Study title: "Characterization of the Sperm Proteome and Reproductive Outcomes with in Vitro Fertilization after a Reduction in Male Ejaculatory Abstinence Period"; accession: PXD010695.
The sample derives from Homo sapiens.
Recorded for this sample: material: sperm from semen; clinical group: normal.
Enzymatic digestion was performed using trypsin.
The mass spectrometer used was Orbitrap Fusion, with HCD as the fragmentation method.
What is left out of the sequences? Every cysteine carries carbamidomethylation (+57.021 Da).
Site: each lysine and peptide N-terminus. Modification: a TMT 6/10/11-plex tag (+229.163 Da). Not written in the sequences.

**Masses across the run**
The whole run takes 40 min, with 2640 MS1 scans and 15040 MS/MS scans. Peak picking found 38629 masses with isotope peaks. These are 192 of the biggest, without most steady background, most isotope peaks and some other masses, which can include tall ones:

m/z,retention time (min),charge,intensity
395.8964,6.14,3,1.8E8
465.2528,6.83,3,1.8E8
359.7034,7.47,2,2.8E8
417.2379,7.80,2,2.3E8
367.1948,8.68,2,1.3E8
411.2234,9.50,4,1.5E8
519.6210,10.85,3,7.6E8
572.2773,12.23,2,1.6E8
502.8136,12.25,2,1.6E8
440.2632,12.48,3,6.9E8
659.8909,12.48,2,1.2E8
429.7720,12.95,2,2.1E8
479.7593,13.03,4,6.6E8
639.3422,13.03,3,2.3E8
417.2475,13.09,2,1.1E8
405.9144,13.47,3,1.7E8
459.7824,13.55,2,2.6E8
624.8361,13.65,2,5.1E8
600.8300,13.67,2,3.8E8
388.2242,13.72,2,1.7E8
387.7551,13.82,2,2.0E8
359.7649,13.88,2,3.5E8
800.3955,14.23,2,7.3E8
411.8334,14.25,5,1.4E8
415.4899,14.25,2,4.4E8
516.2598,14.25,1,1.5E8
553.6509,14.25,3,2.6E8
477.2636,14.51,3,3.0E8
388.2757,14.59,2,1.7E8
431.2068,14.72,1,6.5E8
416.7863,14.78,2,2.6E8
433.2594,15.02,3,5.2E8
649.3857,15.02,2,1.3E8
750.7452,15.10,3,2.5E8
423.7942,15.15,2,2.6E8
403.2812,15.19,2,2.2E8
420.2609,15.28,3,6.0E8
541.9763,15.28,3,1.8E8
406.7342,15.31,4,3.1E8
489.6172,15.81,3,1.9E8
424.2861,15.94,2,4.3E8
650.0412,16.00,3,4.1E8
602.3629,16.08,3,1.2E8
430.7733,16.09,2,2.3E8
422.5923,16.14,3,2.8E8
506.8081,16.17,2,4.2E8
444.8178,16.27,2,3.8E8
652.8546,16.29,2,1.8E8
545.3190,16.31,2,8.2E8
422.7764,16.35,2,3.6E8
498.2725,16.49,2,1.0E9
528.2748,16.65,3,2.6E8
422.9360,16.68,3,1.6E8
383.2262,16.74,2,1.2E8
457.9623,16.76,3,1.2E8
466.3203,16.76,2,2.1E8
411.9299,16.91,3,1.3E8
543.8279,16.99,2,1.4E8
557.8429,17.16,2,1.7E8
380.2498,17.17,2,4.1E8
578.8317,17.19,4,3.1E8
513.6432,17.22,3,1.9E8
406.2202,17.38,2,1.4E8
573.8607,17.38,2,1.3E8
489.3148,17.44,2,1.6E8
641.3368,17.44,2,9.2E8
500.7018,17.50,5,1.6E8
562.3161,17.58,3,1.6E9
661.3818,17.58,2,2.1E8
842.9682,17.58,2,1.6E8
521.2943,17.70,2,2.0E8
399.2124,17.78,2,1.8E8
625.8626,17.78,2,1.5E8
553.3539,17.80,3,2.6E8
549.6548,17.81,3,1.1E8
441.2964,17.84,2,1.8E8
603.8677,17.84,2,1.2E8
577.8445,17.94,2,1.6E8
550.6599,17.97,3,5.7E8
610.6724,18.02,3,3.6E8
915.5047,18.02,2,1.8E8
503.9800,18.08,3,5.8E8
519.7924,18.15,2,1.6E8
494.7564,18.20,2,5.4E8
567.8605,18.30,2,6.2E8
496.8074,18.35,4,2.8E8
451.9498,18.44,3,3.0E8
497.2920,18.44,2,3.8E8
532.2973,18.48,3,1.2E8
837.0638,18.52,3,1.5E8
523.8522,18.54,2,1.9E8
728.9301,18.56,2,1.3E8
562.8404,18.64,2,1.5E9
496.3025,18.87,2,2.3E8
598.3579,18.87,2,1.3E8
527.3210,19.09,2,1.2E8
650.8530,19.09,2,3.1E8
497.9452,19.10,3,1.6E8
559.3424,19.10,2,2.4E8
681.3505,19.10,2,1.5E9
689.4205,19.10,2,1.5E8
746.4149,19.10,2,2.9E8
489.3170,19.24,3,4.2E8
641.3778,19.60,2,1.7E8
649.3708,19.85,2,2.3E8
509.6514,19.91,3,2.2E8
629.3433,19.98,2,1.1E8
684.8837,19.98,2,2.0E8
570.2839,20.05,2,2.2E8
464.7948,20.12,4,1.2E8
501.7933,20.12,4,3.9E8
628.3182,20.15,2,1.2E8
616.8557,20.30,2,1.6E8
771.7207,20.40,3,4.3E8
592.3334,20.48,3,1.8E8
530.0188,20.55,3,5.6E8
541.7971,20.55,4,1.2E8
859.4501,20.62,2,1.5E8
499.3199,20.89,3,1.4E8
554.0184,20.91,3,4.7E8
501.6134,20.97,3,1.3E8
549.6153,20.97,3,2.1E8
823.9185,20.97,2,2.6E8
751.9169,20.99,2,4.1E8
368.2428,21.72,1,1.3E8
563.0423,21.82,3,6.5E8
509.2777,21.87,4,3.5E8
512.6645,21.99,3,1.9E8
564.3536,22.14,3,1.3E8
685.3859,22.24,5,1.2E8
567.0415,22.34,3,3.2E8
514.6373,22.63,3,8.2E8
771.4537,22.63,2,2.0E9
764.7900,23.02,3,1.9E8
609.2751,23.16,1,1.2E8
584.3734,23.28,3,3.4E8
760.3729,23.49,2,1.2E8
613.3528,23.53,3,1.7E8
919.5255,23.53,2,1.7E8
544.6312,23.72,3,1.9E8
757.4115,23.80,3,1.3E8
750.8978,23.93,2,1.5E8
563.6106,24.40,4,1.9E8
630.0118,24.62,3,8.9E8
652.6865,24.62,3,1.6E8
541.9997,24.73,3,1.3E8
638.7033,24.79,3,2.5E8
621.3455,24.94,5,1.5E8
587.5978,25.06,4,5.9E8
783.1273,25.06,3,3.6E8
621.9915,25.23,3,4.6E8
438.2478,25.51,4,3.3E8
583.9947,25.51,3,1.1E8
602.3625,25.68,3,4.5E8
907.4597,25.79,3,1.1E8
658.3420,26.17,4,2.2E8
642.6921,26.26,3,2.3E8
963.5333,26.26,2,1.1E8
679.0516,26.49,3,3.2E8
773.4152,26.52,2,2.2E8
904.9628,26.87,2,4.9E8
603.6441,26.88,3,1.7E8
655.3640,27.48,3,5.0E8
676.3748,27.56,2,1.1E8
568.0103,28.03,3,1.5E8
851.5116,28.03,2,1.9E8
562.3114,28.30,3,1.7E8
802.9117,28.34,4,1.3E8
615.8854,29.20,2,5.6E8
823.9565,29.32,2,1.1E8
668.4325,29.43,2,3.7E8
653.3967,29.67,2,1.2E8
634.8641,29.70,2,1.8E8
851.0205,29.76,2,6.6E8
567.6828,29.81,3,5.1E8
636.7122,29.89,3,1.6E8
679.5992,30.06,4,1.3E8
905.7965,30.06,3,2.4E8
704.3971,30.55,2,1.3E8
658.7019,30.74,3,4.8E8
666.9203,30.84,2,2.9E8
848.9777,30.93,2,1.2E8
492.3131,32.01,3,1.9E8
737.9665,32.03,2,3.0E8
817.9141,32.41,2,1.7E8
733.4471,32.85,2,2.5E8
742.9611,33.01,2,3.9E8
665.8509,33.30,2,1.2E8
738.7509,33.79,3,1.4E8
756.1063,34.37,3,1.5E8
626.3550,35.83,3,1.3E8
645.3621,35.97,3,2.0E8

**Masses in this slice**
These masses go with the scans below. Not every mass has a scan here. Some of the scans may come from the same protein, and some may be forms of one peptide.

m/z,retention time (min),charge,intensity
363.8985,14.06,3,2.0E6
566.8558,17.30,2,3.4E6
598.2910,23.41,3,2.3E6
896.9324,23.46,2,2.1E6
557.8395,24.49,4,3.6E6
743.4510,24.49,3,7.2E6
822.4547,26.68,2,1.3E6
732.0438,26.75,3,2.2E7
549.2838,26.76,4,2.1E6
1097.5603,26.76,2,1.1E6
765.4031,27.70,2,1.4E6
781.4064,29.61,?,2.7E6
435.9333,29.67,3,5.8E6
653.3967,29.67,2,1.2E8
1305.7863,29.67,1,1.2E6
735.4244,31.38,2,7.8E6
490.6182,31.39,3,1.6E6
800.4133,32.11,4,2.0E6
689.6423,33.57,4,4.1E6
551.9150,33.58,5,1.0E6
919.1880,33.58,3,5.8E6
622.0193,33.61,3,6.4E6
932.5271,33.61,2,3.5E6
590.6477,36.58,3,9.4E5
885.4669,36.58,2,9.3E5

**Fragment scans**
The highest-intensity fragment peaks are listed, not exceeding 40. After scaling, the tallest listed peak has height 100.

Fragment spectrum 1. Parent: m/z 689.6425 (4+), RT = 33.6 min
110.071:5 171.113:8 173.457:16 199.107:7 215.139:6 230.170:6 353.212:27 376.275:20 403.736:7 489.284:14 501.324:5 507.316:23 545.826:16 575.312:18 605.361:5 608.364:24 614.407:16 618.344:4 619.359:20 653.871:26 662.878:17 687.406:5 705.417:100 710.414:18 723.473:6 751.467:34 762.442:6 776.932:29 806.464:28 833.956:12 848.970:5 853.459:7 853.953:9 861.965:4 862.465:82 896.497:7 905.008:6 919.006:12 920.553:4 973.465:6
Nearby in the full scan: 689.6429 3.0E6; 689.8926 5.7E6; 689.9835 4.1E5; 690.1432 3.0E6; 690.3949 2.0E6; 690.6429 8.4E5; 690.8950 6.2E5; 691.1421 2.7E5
Likeliest peptide: GITLHPELFSIDNGLLTPTMK (confidence 99%)
Protein: Long-chain-fatty-acid--CoA ligase 1 (ACSL1, P33121)
Annotation:
imm(H): 110.07
internal GL: 171.11
internal TP: 199.11
internal IT: 215.14
intact tag: 230.17
y4^2: 353.21
y1: 376.28
y5^2: 403.74
b7^2: 489.28
b3: 501.32
y2: 507.32
b8^2: 545.83
y3: 608.36
b4: 614.41
b9^2: 619.36
b10-H2O^2: 653.87
b10^2: 662.88
y4-H2O: 687.41
y4: 705.42
b11-H2O^2: 710.41
a5: 723.47
b5: 751.47
b12^2: 776.93
y5: 806.46
b13^2: 833.96
b14-H2O^2: 853.46
b14-NH3^2: 853.95
b14^2: 862.47
b15^2: 919.01

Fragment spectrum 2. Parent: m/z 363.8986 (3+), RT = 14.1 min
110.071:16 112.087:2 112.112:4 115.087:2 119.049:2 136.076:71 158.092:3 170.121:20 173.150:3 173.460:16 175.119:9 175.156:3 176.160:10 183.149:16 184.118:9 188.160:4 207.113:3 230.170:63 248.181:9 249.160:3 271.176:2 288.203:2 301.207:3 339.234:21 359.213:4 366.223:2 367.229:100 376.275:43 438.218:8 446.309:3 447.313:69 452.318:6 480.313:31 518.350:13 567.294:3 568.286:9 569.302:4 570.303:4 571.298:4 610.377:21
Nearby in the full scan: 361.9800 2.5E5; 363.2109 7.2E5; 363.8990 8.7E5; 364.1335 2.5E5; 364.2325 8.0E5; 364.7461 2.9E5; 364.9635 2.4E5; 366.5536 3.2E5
Likeliest peptide: HLPPQLR (confidence 85%); other (confidence 15%)
Protein: Condensin complex subunit 1 (NCAPD2, Q15021)
Annotation:
imm(H): 110.07
imm(R-NH3): 112.09
y1-NH3: 158.09
y1: 175.12
b1^2: 184.12
intact tag: 230.17
y2-NH3: 271.18
y2: 288.20
a1: 339.23
b1: 367.23
a2: 452.32
b2: 480.31

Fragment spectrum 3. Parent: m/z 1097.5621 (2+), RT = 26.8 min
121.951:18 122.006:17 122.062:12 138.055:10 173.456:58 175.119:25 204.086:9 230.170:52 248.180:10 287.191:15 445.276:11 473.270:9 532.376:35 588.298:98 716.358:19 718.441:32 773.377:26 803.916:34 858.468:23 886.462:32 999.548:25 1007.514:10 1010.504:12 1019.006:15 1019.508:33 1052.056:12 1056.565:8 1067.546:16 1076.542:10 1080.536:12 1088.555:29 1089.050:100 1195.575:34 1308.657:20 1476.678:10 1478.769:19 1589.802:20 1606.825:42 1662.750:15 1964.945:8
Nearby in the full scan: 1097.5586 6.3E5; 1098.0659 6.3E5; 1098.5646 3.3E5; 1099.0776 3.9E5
Likeliest peptide: GWDQGLLGMCEGEKR (confidence 99%)
Protein: Peptidyl-prolyl cis-trans isomerase FKBP2 (FKBP2, P26885)
Annotation:
y1: 175.12
intact tag: 230.17
b1: 287.19
a2: 445.28
b2: 473.27
y2: 532.38
b3: 588.30
b4: 716.36
y4: 718.44
b5: 773.38
y12^2: 803.92
a6: 858.47
b6: 886.46
b7: 999.55
y6: 1007.51
b14^2: 1010.50
b8: 1056.57
precursor-H2O^2: 1088.56
precursor-NH3^2: 1089.05
y8: 1195.58
y9: 1308.66
b11: 1476.68
y11: 1478.77
y12-NH3: 1589.80
y12: 1606.83
b13: 1662.75

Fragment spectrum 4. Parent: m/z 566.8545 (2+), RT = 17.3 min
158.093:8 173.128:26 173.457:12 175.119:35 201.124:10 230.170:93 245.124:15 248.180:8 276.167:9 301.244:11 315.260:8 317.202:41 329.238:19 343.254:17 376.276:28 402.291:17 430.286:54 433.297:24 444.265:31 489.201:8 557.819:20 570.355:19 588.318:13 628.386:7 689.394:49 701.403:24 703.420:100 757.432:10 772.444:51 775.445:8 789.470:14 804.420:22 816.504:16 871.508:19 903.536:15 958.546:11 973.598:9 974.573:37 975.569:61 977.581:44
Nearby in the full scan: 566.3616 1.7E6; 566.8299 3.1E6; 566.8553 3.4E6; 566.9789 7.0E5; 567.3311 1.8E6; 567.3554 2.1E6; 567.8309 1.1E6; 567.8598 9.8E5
Likeliest peptide: no reliable match

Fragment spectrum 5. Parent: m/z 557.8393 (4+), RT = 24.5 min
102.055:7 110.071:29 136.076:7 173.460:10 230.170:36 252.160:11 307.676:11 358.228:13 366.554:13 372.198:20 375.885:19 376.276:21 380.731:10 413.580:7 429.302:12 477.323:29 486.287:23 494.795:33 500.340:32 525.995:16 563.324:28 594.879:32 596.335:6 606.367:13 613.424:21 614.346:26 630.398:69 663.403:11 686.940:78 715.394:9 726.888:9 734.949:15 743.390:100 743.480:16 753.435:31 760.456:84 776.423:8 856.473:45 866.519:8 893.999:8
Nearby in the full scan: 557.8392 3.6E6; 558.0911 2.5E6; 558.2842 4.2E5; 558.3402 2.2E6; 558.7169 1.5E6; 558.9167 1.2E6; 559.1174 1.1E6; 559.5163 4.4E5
Likeliest peptide: QQQEILAAKPWTK (confidence 99%)
Protein: COP9 signalosome complex subunit 5 (COPS5, Q92905)
Annotation:
imm(E): 102.06
intact tag: 230.17
b1: 358.23
y1: 376.28
y4^2: 380.73
internal AK: 429.30
y2: 477.32
b2: 486.29
internal AAK: 500.34
y6^2: 594.88
b3-H2O: 596.34
internal LAAK: 613.42
b3: 614.35
y7^2: 630.40
y3: 663.40
y8^2: 686.94
a4: 715.39
b9^2: 734.95
b4: 743.39
y9^2: 743.48
y4: 760.46
b5: 856.47

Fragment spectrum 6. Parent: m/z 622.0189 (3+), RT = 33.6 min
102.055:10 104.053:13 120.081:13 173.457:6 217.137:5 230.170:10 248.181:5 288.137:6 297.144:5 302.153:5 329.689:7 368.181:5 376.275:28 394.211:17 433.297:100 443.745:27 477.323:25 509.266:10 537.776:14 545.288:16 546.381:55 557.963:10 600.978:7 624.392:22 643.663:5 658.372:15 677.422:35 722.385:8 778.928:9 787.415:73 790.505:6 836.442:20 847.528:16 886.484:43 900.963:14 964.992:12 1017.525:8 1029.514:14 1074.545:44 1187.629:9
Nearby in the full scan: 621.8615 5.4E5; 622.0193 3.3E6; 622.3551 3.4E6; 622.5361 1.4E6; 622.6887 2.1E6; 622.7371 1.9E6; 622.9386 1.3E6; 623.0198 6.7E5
Likeliest peptide: SGGNLEVMGLMLGK (confidence 99%)
Protein: COP9 signalosome complex subunit 5 (COPS5, Q92905)
Annotation:
imm(E): 102.06
imm(M): 104.05
intact tag: 230.17
internal VMG: 288.14
internal MGL: 302.15
y1: 376.28
y2: 433.30
b4: 545.29
y3: 546.38
b5: 658.37
y4: 677.42
b6: 787.42
y5: 790.51
y6: 847.53
b7: 886.48
b8: 1017.53
b9: 1074.55
b10: 1187.63

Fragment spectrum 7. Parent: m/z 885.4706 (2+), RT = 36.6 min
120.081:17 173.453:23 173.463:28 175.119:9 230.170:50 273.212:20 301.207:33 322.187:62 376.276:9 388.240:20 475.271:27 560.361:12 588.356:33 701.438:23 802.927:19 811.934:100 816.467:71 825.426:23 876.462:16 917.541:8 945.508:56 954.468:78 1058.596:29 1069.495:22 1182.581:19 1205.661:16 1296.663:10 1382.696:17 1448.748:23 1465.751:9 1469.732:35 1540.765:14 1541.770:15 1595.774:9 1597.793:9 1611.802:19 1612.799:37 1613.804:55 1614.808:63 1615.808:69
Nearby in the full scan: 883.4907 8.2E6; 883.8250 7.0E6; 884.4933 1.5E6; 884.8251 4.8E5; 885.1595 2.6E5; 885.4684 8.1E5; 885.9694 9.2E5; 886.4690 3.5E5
Likeliest peptide: ASSIIDELFQDRF (confidence 99%)
Protein: Clusterin (CLU, P10909)
Annotation:
imm(F): 120.08
intact tag: 230.17
a1: 273.21
b1: 301.21
y2: 322.19
b2: 388.24
b3: 475.27
a4: 560.36
b4: 588.36
b5: 701.44
b12^2: 802.93
b6: 816.47
y6: 825.43
precursor-H2O^2: 876.46
b7: 945.51
y7: 954.47
b8: 1058.60
y8: 1069.50
y9: 1182.58
b9: 1205.66
y11: 1382.70
b11: 1448.75
y12: 1469.73

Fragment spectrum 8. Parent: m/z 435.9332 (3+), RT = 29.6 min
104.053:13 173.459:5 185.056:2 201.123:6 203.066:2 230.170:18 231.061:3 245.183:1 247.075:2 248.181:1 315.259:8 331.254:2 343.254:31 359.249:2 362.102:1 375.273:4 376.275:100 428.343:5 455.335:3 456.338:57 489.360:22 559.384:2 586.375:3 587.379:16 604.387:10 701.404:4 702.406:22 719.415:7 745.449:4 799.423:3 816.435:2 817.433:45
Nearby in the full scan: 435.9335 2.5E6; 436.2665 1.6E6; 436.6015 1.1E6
Likeliest peptide: LLMDDLK (confidence 99%)
Protein: Long-chain-fatty-acid--CoA ligase 1 (ACSL1, P33121)
Annotation:
imm(M): 104.05
internal DD-CO: 203.07
intact tag: 230.17
internal DD: 231.06
y2^2: 245.18
internal MD: 247.08
a1: 315.26
b1: 343.25
y1-NH3: 359.25
internal MDD: 362.10
y1: 376.28
a2: 428.34
b2: 456.34
y2: 489.36
a3: 559.38
y3-H2O: 586.38
b3: 587.38
y3: 604.39
y4-H2O: 701.40
b4: 702.41
y4: 719.42
b5-H2O: 799.42
b5: 817.43

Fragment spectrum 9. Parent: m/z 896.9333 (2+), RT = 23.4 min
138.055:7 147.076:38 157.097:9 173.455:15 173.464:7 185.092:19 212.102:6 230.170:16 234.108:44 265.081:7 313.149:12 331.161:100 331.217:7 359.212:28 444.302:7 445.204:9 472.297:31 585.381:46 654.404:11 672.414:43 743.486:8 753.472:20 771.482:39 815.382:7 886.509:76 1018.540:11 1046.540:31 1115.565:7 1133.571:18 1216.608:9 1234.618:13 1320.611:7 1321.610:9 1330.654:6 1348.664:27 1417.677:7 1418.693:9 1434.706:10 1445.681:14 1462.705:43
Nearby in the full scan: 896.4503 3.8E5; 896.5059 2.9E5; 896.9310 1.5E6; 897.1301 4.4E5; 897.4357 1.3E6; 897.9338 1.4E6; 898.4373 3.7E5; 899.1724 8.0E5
Likeliest peptide: EILSVDCSTNNPSQ (confidence 99%)
Protein: Clusterin (CLU, P10909)
Annotation:
y1: 147.08
internal PS-CO: 157.10
internal PS: 185.09
internal NP: 212.10
intact tag: 230.17
y2: 234.11
y3-H2O: 313.15
y3: 331.16
a1: 331.22
b1: 359.21
a2: 444.30
y4: 445.20
b2: 472.30
b3: 585.38
b4-H2O: 654.40
b4: 672.41
a5: 743.49
b5-H2O: 753.47
b5: 771.48
b6: 886.51
a7: 1018.54
b7: 1046.54
b8-H2O: 1115.57
b8: 1133.57
b9-H2O: 1216.61
b9: 1234.62
b10-H2O: 1330.65
b10: 1348.66
a11: 1434.71
b11-NH3: 1445.68
b11: 1462.71

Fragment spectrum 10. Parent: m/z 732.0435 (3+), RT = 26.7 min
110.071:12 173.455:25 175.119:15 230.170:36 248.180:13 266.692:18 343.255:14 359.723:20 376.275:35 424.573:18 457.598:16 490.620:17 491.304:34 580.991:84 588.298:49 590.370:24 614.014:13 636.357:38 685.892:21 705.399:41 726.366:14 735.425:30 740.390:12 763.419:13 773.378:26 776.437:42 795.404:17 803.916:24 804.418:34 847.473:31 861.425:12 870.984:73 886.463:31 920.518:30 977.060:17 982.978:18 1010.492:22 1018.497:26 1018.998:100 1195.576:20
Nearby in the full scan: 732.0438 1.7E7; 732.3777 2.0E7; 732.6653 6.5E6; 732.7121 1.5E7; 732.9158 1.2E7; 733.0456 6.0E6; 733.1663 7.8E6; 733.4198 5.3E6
Same neutral mass as scan 3, at another charge and at about the same time. Shared peaks include scan 3's b3, b5, b6, y1, y8 and y12^2.
Likeliest peptide: GWDQGLLGMCEGEKR (confidence 99%)
Protein: Peptidyl-prolyl cis-trans isomerase FKBP2 (FKBP2, P26885)
Annotation:
y1: 175.12
intact tag: 230.17
y2^2: 266.69
y4^2: 359.72
b3: 588.30
precursor-NH3^3: 726.37
b5: 773.38
y12-NH3^2: 795.40
y12^2: 803.92
y12^2 isotope: 804.42
y13^2: 861.43
b6: 886.46
y8: 1195.58

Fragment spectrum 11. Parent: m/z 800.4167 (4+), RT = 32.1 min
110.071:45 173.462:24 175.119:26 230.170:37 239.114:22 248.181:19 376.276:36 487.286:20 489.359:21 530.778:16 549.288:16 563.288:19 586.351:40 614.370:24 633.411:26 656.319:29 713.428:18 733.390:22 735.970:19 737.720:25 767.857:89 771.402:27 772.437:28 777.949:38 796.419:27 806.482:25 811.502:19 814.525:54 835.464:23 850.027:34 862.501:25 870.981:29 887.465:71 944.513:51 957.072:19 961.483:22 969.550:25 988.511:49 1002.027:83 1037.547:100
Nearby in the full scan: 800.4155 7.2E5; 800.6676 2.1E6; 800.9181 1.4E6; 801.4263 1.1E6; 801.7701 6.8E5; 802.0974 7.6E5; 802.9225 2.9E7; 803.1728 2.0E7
Likeliest peptide: AWVWN[+0.9840]THADFADECPKPELLAIR (confidence 99%)
Protein: Ran-specific GTPase-activating protein (RANBP1, P43487)
Annotation:
imm(H): 110.07
y1: 175.12
intact tag: 230.17
internal TH: 239.11
b2: 487.29
b7^2: 563.29
b3: 586.35
y9^2: 633.41
b9^2: 656.32
y10^2: 713.43
y17^3: 737.72
y18^3: 771.40
b4: 772.44
y11^2: 777.95
y7: 811.50
y12^2: 835.46
y13^2: 870.98
b5: 887.47
y14^2: 944.51
b6: 988.51
y15^2: 1002.03
y16^2: 1037.55

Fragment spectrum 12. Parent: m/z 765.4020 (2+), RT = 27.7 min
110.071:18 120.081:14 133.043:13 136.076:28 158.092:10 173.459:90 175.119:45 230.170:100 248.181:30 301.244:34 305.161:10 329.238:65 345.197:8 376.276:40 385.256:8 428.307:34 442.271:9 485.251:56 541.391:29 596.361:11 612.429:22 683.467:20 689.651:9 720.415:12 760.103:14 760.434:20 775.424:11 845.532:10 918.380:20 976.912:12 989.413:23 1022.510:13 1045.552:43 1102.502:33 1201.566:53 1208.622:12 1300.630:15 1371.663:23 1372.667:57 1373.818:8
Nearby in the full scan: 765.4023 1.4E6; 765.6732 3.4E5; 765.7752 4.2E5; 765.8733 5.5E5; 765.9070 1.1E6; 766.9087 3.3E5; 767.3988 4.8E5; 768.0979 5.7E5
Likeliest peptide: VVLAACSDYFR (confidence 99%)
Protein: Kelch-like protein 26 (KLHL26, Q53HC5)
Annotation:
imm(F): 120.08
imm(C(cam)): 133.04
imm(Y): 136.08
y1-NH3: 158.09
y1: 175.12
intact tag: 230.17
a1: 301.24
y2-NH3: 305.16
b1: 329.24
b2: 428.31
y3: 485.25
b3: 541.39
b4: 612.43
b5: 683.47
y7: 918.38
y8: 989.41
b8: 1045.55
y9: 1102.50
y10: 1201.57
b9: 1208.62

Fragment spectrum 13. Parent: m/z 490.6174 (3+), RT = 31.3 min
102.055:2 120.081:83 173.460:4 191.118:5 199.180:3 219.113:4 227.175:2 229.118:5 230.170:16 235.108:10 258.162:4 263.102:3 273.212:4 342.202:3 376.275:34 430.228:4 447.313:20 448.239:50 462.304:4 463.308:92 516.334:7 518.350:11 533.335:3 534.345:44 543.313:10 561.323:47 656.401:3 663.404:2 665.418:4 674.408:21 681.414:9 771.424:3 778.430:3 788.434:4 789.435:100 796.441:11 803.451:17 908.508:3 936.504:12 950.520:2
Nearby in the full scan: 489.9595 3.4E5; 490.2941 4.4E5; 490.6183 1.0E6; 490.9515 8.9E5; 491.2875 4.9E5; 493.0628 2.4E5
Likeliest peptide: W[+31.9898]LLDFASK (confidence 90%)
Protein: Long-chain-fatty-acid--CoA ligase 1 (ACSL1, P33121)
Annotation:
imm(F): 120.08
internal FA-CO: 191.12
internal LL-CO: 199.18
internal FA: 219.11
internal LL: 227.18
internal LD: 229.12
intact tag: 230.17
internal DF-CO: 235.11
internal DF: 263.10
internal LLD: 342.20
y1: 376.28
b1: 448.24
y2: 463.31
y3-H2O: 516.33
y3: 534.35
b2-H2O: 543.31
b2: 561.32
b3-H2O: 656.40
y4-H2O: 663.40
b3: 674.41
y4: 681.41
b4-H2O: 771.42
y5-H2O: 778.43
b4: 789.44
y5: 796.44
a5: 908.51
b5: 936.50

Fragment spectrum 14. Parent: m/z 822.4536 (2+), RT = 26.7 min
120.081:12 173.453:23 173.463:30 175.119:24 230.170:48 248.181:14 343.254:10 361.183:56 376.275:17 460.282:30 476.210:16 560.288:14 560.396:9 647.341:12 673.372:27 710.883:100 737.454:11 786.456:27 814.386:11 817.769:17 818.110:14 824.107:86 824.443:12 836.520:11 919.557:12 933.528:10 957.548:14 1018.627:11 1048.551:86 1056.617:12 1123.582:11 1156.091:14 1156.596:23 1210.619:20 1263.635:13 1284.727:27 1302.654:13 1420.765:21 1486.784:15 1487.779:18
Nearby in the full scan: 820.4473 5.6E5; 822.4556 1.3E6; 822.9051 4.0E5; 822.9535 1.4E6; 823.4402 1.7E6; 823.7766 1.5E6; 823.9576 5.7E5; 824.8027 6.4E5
Likeliest peptide: LGSCPIVVLN[+0.9840]GER (confidence 80%); other (confidence 20%)
Protein: Cytochrome P450 1B1 (CYP1B1, Q16678), if the peptide is right
Annotation:
y1: 175.12
intact tag: 230.17
b1: 343.25
y3: 361.18
y4: 476.21
b4: 647.34

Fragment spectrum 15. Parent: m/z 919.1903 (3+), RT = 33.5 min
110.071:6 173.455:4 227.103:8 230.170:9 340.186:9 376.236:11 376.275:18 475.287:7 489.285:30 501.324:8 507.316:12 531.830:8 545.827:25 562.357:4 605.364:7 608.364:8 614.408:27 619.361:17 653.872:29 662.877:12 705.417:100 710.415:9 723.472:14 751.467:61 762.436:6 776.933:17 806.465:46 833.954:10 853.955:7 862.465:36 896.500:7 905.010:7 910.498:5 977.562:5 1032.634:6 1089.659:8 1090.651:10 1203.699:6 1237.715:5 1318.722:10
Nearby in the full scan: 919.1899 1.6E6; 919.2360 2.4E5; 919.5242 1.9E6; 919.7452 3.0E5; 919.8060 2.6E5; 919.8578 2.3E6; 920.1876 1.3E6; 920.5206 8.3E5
Same neutral mass as scan 1, in a different charge state and at about the same time. Shared peaks include that scan's b12^2, b13^2, b14^2, y1, y2, y3, y4 and y5.
Likeliest peptide: GITLHPELFSIDNGLLTPTMK (confidence 99%)
Protein: Long-chain-fatty-acid--CoA ligase 1 (ACSL1, P33121)
Annotation:
imm(H): 110.07
internal PE: 227.10
intact tag: 230.17
internal PEL: 340.19
b5^2: 376.24
y1: 376.28
b7^2: 489.29
b3: 501.32
y2: 507.32
b8^2: 545.83
y3: 608.36
b4: 614.41
b9^2: 619.36
b10-H2O^2: 653.87
b10^2: 662.88
y4: 705.42
b11-H2O^2: 710.42
a5: 723.47
b5: 751.47
b12^2: 776.93
y5: 806.47
b13^2: 833.95
b14-NH3^2: 853.96
b14^2: 862.47
b15-NH3^2: 910.50
b7: 977.56
y7: 1032.63
y8: 1089.66
b8: 1090.65
y9: 1203.70
b9: 1237.72
y10: 1318.72

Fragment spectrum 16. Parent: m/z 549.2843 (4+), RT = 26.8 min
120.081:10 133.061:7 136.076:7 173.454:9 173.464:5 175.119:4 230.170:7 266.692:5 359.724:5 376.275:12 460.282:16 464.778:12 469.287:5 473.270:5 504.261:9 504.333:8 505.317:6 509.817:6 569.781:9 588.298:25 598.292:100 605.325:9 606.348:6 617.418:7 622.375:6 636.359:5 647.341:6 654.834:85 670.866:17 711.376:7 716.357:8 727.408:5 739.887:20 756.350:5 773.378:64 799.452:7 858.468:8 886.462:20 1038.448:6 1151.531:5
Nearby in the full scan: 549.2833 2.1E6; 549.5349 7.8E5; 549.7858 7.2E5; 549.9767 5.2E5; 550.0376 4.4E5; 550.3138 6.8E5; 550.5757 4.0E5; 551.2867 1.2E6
The same neutral mass as scan 10, at another charge and at about the same time. Recurring here: scan 10's b3, b5, b6, y1, y2^2 and y4^2.
Likeliest peptide: GWDQGLLGMCEGEKR (confidence 99%)
Protein: Peptidyl-prolyl cis-trans isomerase FKBP2 (FKBP2, P26885)
Annotation:
y1: 175.12
intact tag: 230.17
y2^2: 266.69
y4^2: 359.72
b2: 473.27
y6^2: 504.26
y7^2: 569.78
b3: 588.30
y8^2: 598.29
y9^2: 654.83
y10^2: 711.38
b4: 716.36
y11^2: 739.89
b5-NH3: 756.35
b5: 773.38
a6: 858.47
b6: 886.46

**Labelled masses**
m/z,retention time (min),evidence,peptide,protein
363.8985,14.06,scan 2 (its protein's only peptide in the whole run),HLPPQLR,NCAPD2 (rests on one peptide)
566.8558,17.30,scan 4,not assigned,-
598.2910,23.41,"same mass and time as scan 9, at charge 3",EILSVDCSTNNPSQ,CLU
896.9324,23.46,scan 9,EILSVDCSTNNPSQ,CLU
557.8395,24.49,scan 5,QQQEILAAKPWTK,COPS5
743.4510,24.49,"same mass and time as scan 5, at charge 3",QQQEILAAKPWTK,COPS5
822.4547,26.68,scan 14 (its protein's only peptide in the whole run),LGSCPIVVLN[+0.9840]GER (uncertain),"CYP1B1, if the peptide is right (rests on one peptide)"
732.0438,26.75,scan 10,GWDQGLLGMCEGEKR,FKBP2
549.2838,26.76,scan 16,GWDQGLLGMCEGEKR,FKBP2
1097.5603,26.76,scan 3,GWDQGLLGMCEGEKR,FKBP2
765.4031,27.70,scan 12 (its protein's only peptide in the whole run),VVLAACSDYFR,KLHL26 (rests on one peptide)
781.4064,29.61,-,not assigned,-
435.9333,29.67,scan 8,LLMDDLK,ACSL1
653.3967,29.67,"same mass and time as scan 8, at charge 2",LLMDDLK,ACSL1
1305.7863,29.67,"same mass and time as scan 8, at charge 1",LLMDDLK,ACSL1
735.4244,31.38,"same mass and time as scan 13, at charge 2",W[+31.9898]LLDFASK,ACSL1
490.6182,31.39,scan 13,W[+31.9898]LLDFASK,ACSL1
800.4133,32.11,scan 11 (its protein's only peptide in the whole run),AWVWN[+0.9840]THADFADECPKPELLAIR,RANBP1 (rests on one peptide)
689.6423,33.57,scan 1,GITLHPELFSIDNGLLTPTMK,ACSL1
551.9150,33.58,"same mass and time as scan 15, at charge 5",GITLHPELFSIDNGLLTPTMK,ACSL1
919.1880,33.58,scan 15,GITLHPELFSIDNGLLTPTMK,ACSL1
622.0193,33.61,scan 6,SGGNLEVMGLMLGK,COPS5
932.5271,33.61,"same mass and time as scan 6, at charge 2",SGGNLEVMGLMLGK,COPS5
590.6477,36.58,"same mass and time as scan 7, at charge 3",ASSIIDELFQDRF,CLU
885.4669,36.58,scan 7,ASSIIDELFQDRF,CLU

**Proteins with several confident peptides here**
- Scans 1, 8, 13 and 15: 3 peptides of Long-chain-fatty-acid--CoA ligase 1 (ACSL1, P33121). These scans cover residues 350-356, 388-395 and 655-675 of its 698 residues.
- Scans 5 and 6: 2 peptides of COP9 signalosome complex subunit 5 (COPS5, Q92905). These scans cover residues 35-47 and 71-84 of its 334 residues.
- Scans 7 and 9: 2 peptides of Clusterin (CLU, P10909). These scans cover residues 183-195 and 307-320 of its 449 residues.